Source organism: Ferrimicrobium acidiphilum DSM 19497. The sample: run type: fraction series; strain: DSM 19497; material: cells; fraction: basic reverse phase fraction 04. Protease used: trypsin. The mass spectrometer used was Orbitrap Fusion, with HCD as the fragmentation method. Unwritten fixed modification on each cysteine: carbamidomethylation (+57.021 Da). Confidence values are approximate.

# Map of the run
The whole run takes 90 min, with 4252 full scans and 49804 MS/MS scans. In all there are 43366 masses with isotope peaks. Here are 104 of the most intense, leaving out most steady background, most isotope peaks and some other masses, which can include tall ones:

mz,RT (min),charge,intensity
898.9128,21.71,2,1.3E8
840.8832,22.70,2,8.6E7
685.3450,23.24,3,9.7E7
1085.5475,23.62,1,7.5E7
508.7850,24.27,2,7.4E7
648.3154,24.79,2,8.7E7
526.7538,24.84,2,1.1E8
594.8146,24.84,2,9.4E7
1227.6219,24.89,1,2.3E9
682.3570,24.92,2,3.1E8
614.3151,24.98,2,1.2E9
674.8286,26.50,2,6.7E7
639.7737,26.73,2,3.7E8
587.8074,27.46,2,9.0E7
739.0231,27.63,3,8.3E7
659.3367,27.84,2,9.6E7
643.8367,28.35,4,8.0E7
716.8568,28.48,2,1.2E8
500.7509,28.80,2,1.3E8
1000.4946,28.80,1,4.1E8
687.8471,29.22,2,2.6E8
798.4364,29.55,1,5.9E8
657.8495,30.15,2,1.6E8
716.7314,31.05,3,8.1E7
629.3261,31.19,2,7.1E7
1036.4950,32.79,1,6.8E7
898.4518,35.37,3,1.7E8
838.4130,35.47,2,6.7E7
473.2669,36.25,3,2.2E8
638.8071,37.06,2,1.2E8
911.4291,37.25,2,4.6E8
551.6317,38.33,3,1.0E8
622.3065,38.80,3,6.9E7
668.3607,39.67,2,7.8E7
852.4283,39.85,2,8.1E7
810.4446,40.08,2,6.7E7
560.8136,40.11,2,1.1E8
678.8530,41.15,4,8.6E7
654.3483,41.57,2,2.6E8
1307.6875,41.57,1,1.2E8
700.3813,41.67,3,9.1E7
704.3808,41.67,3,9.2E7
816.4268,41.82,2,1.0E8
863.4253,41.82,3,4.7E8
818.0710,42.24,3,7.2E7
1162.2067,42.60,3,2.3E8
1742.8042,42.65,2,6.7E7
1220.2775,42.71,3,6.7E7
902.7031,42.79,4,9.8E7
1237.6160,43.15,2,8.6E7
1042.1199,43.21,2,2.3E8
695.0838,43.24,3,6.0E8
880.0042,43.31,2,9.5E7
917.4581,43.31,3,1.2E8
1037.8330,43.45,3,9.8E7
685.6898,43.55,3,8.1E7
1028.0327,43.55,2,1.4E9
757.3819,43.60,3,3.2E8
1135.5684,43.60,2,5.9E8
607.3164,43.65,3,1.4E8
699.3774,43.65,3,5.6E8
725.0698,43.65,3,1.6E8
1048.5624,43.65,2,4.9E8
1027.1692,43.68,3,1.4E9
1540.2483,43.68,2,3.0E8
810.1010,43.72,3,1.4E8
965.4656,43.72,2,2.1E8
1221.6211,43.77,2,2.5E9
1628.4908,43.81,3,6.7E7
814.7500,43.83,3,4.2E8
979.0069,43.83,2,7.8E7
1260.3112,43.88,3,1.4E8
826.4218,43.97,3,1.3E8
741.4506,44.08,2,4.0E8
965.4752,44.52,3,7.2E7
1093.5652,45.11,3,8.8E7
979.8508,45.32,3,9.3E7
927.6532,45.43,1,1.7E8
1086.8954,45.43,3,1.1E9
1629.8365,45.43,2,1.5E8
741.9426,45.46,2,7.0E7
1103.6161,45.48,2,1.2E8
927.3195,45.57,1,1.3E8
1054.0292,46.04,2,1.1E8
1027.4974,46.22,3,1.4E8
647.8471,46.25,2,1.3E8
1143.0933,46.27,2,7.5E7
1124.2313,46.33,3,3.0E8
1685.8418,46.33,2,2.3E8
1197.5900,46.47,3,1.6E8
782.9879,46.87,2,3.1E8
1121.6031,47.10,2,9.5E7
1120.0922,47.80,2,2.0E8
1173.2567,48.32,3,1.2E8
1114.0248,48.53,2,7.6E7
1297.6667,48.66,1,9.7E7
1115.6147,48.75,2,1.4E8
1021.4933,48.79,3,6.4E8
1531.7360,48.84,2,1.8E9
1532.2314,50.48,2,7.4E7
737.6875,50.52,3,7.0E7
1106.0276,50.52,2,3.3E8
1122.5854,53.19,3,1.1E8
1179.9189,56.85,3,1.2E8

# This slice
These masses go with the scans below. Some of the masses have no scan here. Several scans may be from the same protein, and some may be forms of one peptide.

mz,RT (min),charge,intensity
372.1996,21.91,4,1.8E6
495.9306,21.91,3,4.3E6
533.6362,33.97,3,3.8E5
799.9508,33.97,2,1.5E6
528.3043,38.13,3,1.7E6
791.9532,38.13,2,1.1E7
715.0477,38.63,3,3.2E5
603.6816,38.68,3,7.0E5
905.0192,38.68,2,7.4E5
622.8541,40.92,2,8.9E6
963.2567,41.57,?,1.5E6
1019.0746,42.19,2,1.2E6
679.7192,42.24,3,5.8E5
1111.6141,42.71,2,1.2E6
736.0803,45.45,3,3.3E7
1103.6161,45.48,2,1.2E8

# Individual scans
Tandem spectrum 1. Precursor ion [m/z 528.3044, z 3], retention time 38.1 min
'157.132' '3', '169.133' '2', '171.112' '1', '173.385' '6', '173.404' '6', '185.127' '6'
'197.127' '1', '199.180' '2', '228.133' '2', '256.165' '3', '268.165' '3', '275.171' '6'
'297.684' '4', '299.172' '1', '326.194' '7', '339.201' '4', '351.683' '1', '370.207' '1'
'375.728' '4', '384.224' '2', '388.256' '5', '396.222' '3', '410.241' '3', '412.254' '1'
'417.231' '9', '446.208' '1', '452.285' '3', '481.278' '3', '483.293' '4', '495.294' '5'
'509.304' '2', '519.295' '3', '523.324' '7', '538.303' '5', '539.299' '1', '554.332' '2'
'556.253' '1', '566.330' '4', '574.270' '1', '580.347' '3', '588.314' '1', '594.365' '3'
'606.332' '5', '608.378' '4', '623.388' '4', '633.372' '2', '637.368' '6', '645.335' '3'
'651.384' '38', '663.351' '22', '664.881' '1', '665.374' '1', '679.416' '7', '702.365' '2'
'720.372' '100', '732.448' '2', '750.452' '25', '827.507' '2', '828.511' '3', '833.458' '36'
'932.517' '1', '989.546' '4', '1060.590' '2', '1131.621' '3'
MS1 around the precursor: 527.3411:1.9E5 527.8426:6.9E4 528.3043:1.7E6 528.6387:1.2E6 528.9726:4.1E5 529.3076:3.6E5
Identified fragments:
ion	m/z
y3	275.171
y4	388.256
y5	519.295
y6	606.332
y7	663.351
y8	720.372
y9	833.458
y9^2	417.231
y10	932.517
y11	989.546
y12	1060.590
y13	1131.621
b2	185.127
b3	256.165
b5	452.285
b6	523.324
b7	594.365
b8	651.384
b9	750.452
y6-H2O	588.314
y7-H2O	645.335
y8-H2O	702.365
y8-H2O^2	351.683
b8-H2O	633.372
b9-H2O	732.448
a2	157.132
a8	623.388
internal PV-CO	169.133
internal VA	171.112
internal PV	197.127
internal AGV	228.133
internal APV	268.165
internal VAAG	299.172
internal AAPV	339.201
internal PVAAG	396.222
internal PVAAGV	495.294
Candidate: IAAPVAAGVLGGSMLGAK (confident, 99%)

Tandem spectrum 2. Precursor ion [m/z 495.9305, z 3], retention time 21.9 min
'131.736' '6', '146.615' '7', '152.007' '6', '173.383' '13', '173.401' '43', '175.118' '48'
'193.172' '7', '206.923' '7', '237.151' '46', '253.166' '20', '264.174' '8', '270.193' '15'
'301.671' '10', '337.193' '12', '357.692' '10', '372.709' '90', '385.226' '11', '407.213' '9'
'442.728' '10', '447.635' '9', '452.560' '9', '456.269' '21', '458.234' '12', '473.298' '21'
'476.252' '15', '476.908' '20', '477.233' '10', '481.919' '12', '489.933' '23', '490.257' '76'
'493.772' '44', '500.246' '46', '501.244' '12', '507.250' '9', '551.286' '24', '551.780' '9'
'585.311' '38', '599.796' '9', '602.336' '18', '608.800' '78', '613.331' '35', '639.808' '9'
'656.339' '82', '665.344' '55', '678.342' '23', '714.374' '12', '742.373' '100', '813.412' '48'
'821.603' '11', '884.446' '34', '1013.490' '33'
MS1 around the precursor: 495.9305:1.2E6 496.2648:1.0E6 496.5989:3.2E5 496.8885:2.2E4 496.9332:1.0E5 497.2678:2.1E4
Identified fragments:
ion	m/z
y1	175.118
y4	473.298
y4^2	237.151
y5	602.336
y5^2	301.671
y6^2	337.193
y7^2	372.709
y9^2	493.772
y10^2	551.286
y11^2	608.800
y12^3	458.234
b2	270.193
b4	500.246
b5	613.331
b6	742.373
b7	813.412
b7^2	407.213
b8	884.446
b8^2	442.728
b9	1013.490
b9^2	507.250
b12^2	656.339
y4-NH3	456.269
y5-NH3	585.311
y11-H2O^2	599.796
y12-NH3^2	678.342
b2-NH3	253.166
a6	714.374
precursor-H2O^3	489.933
precursor-NH3^3	490.257
Candidate: IRDDLEAAEAARR (confident, 99%)

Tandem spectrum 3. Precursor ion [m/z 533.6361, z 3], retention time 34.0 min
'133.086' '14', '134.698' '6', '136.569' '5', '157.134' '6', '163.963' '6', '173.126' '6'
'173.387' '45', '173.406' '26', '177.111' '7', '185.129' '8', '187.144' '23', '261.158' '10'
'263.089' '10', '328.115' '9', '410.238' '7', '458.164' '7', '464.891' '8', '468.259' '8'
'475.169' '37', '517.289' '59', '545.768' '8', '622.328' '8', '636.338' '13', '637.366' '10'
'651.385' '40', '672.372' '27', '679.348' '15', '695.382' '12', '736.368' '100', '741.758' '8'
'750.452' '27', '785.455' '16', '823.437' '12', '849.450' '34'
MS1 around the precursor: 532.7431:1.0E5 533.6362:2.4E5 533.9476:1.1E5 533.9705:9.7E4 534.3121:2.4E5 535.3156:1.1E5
Compared with scan 1, this peptide measures about 16.00 Da heavier. Recurring here: that scan's b2, b8 and b9. Moved by the same mass: scan 1's y6 to 622.328, y7 to 679.348, y8 to 736.368, y9 to 849.450.
Identified fragments:
ion	m/z
y6	622.328
y7	679.348
y8	736.368
y9	849.450
y15^2	672.372
b2	185.129
b8	651.385
b9	750.452
y9-CH4SO	785.455
a2	157.134
Candidate: IAAPVAAGVLGGSM[Oxidation]LGAK (probable, 90%)

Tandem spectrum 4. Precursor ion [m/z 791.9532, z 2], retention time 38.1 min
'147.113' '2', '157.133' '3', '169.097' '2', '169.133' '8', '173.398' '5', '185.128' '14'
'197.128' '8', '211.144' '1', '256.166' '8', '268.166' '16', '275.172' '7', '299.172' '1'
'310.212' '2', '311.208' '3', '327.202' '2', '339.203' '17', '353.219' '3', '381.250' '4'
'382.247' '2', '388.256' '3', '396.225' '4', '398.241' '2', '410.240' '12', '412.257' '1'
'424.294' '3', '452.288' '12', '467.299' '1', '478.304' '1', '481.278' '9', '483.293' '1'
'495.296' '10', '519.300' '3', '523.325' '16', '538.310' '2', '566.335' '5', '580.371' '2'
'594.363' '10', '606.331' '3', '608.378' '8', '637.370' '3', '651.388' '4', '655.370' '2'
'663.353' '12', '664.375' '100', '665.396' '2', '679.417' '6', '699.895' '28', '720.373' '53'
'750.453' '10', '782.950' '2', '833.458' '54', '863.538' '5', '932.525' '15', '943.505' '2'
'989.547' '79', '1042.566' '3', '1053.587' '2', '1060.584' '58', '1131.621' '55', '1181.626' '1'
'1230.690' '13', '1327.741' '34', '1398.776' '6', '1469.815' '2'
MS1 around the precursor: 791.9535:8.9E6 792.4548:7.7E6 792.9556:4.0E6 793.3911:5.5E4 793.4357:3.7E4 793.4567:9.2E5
Same neutral mass as scan 1, at another charge and at about the same time. Shared peaks include scan 1's y6, y7, y8, y9, y10, y11, y12 and y13.
Identified fragments:
ion	m/z
y1	147.113
y3	275.172
y4	388.256
y5	519.300
y6	606.331
y7	663.353
y8	720.373
y9	833.458
y10	932.525
y11	989.547
y12	1060.584
y13	1131.621
y14	1230.690
y15	1327.741
y15^2	664.375
y16	1398.776
y16^2	699.895
y17	1469.815
b2	185.128
b3	256.166
b4	353.219
b5	452.288
b6	523.325
b7	594.363
b8	651.388
b9	750.453
b10	863.538
y12-H2O	1042.566
y15-H2O^2	655.370
a2	157.133
a5	424.294
precursor-H2O^2	782.950
internal AP	169.097
internal PV-CO	169.133
internal PV	197.128
internal APV	268.166
internal VAAG	299.172
internal GVLG	327.202
internal AAPV	339.203
internal PVAAG	396.225
internal PVAAGV	495.296
Candidate: IAAPVAAGVLGGSMLGAK (confident, 99%)

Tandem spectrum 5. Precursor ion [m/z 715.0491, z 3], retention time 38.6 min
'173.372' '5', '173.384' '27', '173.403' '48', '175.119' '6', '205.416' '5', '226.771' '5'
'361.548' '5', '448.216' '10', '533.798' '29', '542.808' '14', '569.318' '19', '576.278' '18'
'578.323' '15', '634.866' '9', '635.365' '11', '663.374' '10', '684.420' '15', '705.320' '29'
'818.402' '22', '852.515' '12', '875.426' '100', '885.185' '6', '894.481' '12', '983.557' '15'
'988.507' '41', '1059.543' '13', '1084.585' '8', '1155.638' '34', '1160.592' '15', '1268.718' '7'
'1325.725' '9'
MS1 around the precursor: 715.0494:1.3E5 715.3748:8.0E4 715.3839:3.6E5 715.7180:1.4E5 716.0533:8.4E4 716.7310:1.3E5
Identified fragments:
ion	m/z
y1	175.119
y4	448.216
y5	576.278
y6	705.320
y7	818.402
y8	875.426
y9	988.507
y10	1059.543
y11	1160.592
b6	684.420
b8	852.515
b9	983.557
b10	1084.585
b10^2	542.808
b11	1155.638
b11^2	578.323
b12	1268.718
b12^2	634.866
b13	1325.725
b13^2	663.374
b10-H2O^2	533.798
b11-H2O^2	569.318
b12^2 M+1	635.365
Candidate: ILRPGFPAMTALGLEQSADR (confident, 99%)

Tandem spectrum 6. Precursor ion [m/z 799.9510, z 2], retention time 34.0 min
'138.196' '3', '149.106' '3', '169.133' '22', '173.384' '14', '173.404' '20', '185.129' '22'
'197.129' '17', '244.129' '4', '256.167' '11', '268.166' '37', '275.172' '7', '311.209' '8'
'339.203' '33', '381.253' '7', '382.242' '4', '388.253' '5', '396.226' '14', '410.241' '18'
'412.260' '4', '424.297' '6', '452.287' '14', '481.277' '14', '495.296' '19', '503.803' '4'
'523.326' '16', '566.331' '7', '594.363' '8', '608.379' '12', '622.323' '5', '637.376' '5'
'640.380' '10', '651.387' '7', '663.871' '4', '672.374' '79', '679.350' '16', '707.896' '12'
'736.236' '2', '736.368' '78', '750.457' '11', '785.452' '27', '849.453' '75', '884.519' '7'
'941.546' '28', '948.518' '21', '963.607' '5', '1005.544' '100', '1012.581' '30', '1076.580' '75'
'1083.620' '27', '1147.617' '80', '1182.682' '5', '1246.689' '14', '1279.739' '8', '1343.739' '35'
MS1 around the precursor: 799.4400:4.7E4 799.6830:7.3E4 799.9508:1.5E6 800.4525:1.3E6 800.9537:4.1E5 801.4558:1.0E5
The same neutral mass as scan 3, at another charge and at about the same time. The peaks in common include scan 3's b2, b8, b9, y6, y7, y8, y9 and y15^2.
Identified fragments:
ion	m/z
y3	275.172
y4	388.253
y6	622.323
y7	679.350
y8	736.368
y9	849.453
y10	948.518
y11	1005.544
y12	1076.580
y13	1147.617
y14	1246.689
y15	1343.739
y15^2	672.374
y16^2	707.896
b2	185.129
b3	256.167
b5	452.287
b6	523.326
b7	594.363
b8	651.387
b9	750.457
y9-CH4SO	785.452
y10-CH4SO	884.519
y11-CH4SO	941.546
y12-CH4SO	1012.581
y13-CH4SO	1083.620
y14-CH4SO	1182.682
y15-CH4SO	1279.739
internal PV-CO	169.133
internal PV	197.129
internal APV	268.166
internal AAPV	339.203
internal PVAAG	396.226
internal PVAAGV	495.296
Candidate: IAAPVAAGVLGGSM[Oxidation]LGAK (confident, 99%)

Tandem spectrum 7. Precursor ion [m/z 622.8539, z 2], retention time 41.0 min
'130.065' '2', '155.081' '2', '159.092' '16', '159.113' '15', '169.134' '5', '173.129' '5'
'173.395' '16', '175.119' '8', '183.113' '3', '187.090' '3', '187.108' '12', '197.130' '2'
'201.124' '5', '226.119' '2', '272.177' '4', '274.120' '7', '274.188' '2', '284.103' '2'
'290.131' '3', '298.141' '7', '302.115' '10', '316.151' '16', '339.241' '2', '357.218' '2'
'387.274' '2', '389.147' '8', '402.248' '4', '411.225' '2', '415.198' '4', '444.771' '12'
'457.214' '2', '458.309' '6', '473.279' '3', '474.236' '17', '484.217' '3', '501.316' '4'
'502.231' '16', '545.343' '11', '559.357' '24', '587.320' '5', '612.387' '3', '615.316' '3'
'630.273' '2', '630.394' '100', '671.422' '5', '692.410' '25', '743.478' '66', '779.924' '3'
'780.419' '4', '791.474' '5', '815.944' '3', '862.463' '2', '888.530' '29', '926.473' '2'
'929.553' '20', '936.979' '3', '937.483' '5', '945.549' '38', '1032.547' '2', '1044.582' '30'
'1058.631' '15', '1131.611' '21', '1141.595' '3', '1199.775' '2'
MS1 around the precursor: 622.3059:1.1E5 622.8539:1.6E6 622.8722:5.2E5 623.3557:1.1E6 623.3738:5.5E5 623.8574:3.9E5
Identified fragments:
ion	m/z
y1	175.119
y2	274.188
y3	387.274
y4	458.309
y5	559.357
y6	630.394
y7	743.478
y8	929.553
y9	1044.582
y10	1131.611
b2	201.124
b3	316.151
b4	502.231
b5	615.316
y6-H2O	612.387
b2-H2O	183.113
b3-H2O	298.141
b4-H2O	484.217
a2	173.129
a4	474.236
a5	587.320
internal DW-CO	274.120
internal DW	302.115
internal SDW	389.147
internal DWI	415.198
immonium W	159.092
Candidate: LSDWIATALVR (confident, 99%)

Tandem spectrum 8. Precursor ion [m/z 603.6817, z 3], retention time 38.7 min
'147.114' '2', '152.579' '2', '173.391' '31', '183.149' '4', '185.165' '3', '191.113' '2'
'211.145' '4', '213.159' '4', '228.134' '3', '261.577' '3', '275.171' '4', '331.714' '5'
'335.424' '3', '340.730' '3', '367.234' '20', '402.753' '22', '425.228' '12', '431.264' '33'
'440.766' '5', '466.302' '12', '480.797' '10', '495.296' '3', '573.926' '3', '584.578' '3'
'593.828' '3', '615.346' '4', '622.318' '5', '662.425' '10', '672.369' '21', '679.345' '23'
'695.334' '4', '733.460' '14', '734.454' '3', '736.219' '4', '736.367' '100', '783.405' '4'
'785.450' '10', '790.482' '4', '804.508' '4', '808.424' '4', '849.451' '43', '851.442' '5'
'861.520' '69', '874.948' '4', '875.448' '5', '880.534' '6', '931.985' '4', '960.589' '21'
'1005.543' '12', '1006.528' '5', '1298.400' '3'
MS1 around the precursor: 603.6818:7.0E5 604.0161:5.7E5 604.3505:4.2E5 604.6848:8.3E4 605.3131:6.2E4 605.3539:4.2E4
Against scan 6, the neutral mass is about 210.14 Da heavier. Shared peaks include that scan's y3, y6, y7, y8, y9, y11 and y15^2. Moved by the same mass: that scan's b3 to 466.302 (b5 here), b5 to 662.425 (b7 here), b6 to 733.460 (b8 here), b7 to 804.508 (b9 here), b8 to 861.520 (b10 here).
Identified fragments:
ion	m/z
y1	147.114
y3	275.171
y6	622.318
y7	679.345
y8	736.367
y9	849.451
y9^2	425.228
y11	1005.543
y15^2	672.369
b2	211.145
b5	466.302
b7	662.425
b8	733.460
b9	804.508
b10	861.520
b11	960.589
y7-CH4SO	615.346
y9-CH4SO	785.450
a2	183.149
internal VL-CO	185.165
internal VL	213.159
internal AGV	228.134
internal PVAAGV	495.296
Candidate: PIIAAPVAAGVLGGSM[Oxidation]LGAK (confident, 99%)

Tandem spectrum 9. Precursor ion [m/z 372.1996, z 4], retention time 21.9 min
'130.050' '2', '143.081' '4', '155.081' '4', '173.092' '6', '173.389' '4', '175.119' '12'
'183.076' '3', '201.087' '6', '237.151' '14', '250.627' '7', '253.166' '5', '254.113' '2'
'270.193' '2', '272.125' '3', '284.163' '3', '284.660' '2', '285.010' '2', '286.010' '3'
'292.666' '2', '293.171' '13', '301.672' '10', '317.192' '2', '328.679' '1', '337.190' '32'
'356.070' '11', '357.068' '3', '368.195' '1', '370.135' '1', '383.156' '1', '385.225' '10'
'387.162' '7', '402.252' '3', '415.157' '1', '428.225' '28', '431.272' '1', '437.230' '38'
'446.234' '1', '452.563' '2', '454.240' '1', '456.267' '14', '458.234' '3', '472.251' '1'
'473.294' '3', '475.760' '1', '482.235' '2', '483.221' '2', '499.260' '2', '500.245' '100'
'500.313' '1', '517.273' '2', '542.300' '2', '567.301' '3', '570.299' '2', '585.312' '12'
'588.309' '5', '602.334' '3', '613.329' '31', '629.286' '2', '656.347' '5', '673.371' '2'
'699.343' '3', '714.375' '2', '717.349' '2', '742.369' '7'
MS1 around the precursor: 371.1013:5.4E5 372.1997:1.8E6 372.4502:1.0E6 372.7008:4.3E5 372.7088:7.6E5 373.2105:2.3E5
Same neutral mass as scan 2, at another charge and at about the same time. Shared peaks include scan 2's b6, y1, y4, y4^2, y5, y5^2, y6^2 and y12^3.
Identified fragments:
ion	m/z
y1	175.119
y3	402.252
y4	473.294
y4^2	237.151
y5	602.334
y5^2	301.672
y6	673.371
y6^2	337.190
y8^2	437.230
y12^3	458.234
b2	270.193
b4	500.245
b4^2	250.627
b5	613.329
b6	742.369
y4-NH3	456.267
y5-NH3	585.312
y5-H2O^2	292.666
y6-NH3^2	328.679
y8-H2O^2	428.225
b2-NH3	253.166
b3-NH3	368.195
b4-H2O	482.235
b4-NH3	483.221
a4	472.251
a6	714.375
internal AA	143.081
internal EA-CO	173.092
internal EA-H2O	183.076
internal EA	201.087
internal EAA-H2O	254.113
internal EAA	272.125
internal RDD	387.162
Candidate: IRDDLEAAEAARR (confident, 99%)

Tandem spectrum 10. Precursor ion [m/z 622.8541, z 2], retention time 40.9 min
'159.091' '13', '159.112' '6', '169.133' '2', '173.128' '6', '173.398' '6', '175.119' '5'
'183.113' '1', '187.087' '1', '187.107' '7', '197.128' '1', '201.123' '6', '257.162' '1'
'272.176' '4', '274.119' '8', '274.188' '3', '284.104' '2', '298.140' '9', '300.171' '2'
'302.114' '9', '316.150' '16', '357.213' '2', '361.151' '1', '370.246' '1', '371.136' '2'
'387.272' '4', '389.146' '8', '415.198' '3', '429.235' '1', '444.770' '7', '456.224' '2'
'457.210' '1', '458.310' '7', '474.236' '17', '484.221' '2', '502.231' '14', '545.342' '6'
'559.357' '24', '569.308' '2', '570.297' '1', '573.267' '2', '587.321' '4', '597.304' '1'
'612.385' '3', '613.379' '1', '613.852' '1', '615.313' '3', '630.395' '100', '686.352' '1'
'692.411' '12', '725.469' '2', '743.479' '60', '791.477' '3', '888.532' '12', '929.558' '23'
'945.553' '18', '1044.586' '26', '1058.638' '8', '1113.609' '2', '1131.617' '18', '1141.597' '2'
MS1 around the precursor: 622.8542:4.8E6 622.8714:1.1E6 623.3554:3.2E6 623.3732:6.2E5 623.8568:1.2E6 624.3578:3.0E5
The same precursor as scan 7 and at about the same time. The peaks in common include that scan's y3, y4, y5, y6, y7, y8, y9 and y10.
Identified fragments:
ion	m/z
y1	175.119
y2	274.188
y3	387.272
y4	458.310
y5	559.357
y6	630.395
y7	743.479
y8	929.558
y9	1044.586
y10	1131.617
b2	201.123
b3	316.150
b4	502.231
b5	615.313
b6	686.352
y2-NH3	257.162
y3-NH3	370.246
y6-H2O	612.385
y7-H2O	725.469
y10-H2O	1113.609
b2-H2O	183.113
b3-H2O	298.140
b4-H2O	484.221
b5-H2O	597.304
a2	173.128
a4	474.236
a5	587.321
precursor-H2O^2	613.852
internal WI-CO	272.176
internal DW-CO	274.119
internal WI	300.171
internal DW	302.114
internal IATA	357.213
internal SDW-H2O	371.136
internal SDW	389.146
internal DWI	415.198
immonium W	159.091
Candidate: LSDWIATALVR (confident, 99%)

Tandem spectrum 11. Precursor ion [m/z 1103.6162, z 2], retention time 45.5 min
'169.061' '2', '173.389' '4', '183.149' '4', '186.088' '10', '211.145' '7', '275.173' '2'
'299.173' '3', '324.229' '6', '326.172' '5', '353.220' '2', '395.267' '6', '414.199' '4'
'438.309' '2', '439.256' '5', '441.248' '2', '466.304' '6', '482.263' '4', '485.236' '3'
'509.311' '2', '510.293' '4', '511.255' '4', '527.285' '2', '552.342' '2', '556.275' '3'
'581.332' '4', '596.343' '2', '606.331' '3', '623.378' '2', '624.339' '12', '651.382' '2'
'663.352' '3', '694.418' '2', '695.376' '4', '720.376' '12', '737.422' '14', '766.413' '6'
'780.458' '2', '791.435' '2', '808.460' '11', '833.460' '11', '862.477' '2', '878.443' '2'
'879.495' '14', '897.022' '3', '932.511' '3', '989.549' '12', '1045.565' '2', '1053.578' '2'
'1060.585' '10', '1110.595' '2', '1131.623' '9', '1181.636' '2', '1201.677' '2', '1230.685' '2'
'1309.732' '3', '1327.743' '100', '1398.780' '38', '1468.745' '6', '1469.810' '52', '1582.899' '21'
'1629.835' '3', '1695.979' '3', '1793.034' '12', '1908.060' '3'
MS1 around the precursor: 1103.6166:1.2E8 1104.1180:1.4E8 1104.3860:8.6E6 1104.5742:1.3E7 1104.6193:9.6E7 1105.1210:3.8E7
Compared with scan 4, this peptide measures about 623.33 Da heavier. Shared peaks include that scan's y9, y11, y12, y13, y14, y15, y16 and y17. Shifted by that mass: that scan's b2 to 808.460 (b8 here), b3 to 879.495 (b9 here).
Identified fragments:
ion	m/z
y3	275.173
y6	606.331
y7	663.352
y8	720.376
y9	833.460
y11	989.549
y12	1060.585
y13	1131.623
y14	1230.685
y15	1327.743
y16	1398.780
y17	1469.810
y18	1582.899
y19	1695.979
y20	1793.034
y20^2	897.022
y21	1908.060
b2	186.088
b3	299.173
b4	414.199
b5	511.255
b6	624.339
b7	737.422
b8	808.460
b9	879.495
y15-H2O	1309.732
b2-NH3	169.061
b8-NH3	791.435
b9-NH3	862.477
a6	596.343
a8	780.458
internal PI-CO	183.149
internal PI	211.145
internal PII	324.229
internal IDP	326.172
internal IAAP	353.220
internal PIIA	395.267
internal IDPI	439.256
internal PIIAA	466.304
Candidate: GQIDPIIAAPVAAGVLGGSMLGAK (confident, 99%)

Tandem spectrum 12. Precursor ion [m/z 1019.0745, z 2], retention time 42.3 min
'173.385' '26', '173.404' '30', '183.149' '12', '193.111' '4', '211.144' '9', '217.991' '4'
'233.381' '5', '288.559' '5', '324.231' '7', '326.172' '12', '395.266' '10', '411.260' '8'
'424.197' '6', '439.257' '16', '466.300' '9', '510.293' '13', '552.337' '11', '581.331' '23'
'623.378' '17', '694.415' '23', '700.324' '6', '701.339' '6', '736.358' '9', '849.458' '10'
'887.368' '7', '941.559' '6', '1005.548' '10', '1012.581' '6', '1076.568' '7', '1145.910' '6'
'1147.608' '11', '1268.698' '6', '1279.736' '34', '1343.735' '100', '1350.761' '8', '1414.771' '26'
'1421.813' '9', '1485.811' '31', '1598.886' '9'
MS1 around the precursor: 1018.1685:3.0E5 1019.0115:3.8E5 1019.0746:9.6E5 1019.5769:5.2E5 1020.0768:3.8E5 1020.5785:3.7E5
Compared with scan 8, the neutral mass is about 228.11 Da heavier. Shared peaks include that scan's y8, y9 and y11. Moved by the same mass: scan 8's b2 to 439.257 (b4 here), b5 to 694.415 (b7 here).
Identified fragments:
ion	m/z
y8	736.358
y9	849.458
y11	1005.548
y12	1076.568
y13	1147.608
y15	1343.735
y16	1414.771
y17	1485.811
y18	1598.886
b3	326.172
b4	439.257
b5	552.337
b6	623.378
b7	694.415
y12-CH4SO	1012.581
y15-CH4SO	1279.736
y17-CH4SO	1421.813
a4	411.260
internal PI-CO	183.149
internal PI	211.144
internal PIIA	395.266
internal PIIAA	466.300
Candidate: IDPIIAAPVAAGVLGGSM[Oxidation]LGAK (probable, 90%)

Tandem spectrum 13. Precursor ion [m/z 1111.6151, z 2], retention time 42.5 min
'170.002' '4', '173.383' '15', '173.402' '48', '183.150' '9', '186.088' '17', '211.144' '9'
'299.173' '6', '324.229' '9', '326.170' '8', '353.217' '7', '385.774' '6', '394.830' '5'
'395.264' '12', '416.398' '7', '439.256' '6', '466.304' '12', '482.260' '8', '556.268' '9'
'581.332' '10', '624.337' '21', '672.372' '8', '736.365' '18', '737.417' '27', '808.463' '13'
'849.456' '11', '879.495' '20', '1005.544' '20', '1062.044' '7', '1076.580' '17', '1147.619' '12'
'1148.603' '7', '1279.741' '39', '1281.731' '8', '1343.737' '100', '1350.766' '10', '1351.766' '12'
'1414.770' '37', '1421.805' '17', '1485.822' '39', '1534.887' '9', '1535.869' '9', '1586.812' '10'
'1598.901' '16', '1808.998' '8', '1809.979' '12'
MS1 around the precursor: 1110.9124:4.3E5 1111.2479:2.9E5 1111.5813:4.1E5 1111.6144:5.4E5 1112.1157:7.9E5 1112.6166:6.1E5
Against scan 11, this peptide measures about 16.00 Da heavier. Recurring here: scan 11's b2, b3, b6, b7, b8 and b9. Shifted by that mass: that scan's y8 to 736.365, y9 to 849.456, y11 to 1005.544, y12 to 1076.580, y13 to 1147.619.
Identified fragments:
ion	m/z
y8	736.365
y9	849.456
y11	1005.544
y12	1076.580
y13	1147.619
y15	1343.737
y15^2	672.372
y16	1414.770
y17	1485.822
y18	1598.901
b2	186.088
b3	299.173
b6	624.337
b7	737.417
b8	808.463
b9	879.495
y15-CH4SO	1279.741
internal PI-CO	183.150
internal PI	211.144
internal PII	324.229
internal IDP	326.170
internal IAAP	353.217
internal PIIA	395.264
internal IDPI	439.256
internal PIIAA	466.304
Candidate: GQIDPIIAAPVAAGVLGGSM[Oxidation]LGAK (confident, 99%)

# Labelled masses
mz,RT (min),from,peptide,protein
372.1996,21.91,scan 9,IRDDLEAAEAARR,atpF
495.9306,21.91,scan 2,IRDDLEAAEAARR,atpF
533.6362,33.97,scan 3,IAAPVAAGVLGGSM[Oxidation]LGAK,Probable membrane transporter protein (A0A0D8FVP8)
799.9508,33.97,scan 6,IAAPVAAGVLGGSM[Oxidation]LGAK,Probable membrane transporter protein (A0A0D8FVP8)
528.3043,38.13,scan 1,IAAPVAAGVLGGSMLGAK,Probable membrane transporter protein (A0A0D8FVP8)
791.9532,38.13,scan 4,IAAPVAAGVLGGSMLGAK,Probable membrane transporter protein (A0A0D8FVP8)
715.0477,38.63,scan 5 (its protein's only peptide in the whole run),ILRPGFPAMTALGLEQSADR,ATP-binding protein (A0A0D8FSE7) (rests on one peptide)
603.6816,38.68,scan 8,PIIAAPVAAGVLGGSM[Oxidation]LGAK,Probable membrane transporter protein (A0A0D8FVP8)
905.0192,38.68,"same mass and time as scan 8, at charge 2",PIIAAPVAAGVLGGSM[Oxidation]LGAK,Probable membrane transporter protein (A0A0D8FVP8)
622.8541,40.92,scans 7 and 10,LSDWIATALVR,Uncharacterized protein (A0A0D8FXK9)
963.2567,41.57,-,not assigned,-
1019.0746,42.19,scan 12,IDPIIAAPVAAGVLGGSM[Oxidation]LGAK,Probable membrane transporter protein (A0A0D8FVP8)
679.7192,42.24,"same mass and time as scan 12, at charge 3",IDPIIAAPVAAGVLGGSM[Oxidation]LGAK,Probable membrane transporter protein (A0A0D8FVP8)
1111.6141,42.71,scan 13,GQIDPIIAAPVAAGVLGGSM[Oxidation]LGAK,Probable membrane transporter protein (A0A0D8FVP8)
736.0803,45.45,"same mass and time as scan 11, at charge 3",GQIDPIIAAPVAAGVLGGSMLGAK,Probable membrane transporter protein (A0A0D8FVP8)
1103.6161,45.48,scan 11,GQIDPIIAAPVAAGVLGGSMLGAK,Probable membrane transporter protein (A0A0D8FVP8)

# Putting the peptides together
- Scans 1, 3, 4, 6, 8, 11, 12 and 13: 4 peptides of Probable membrane transporter protein (FEAC_19270, A0A0D8FVP8). These scans cover residues 245-268 of its 299 residues.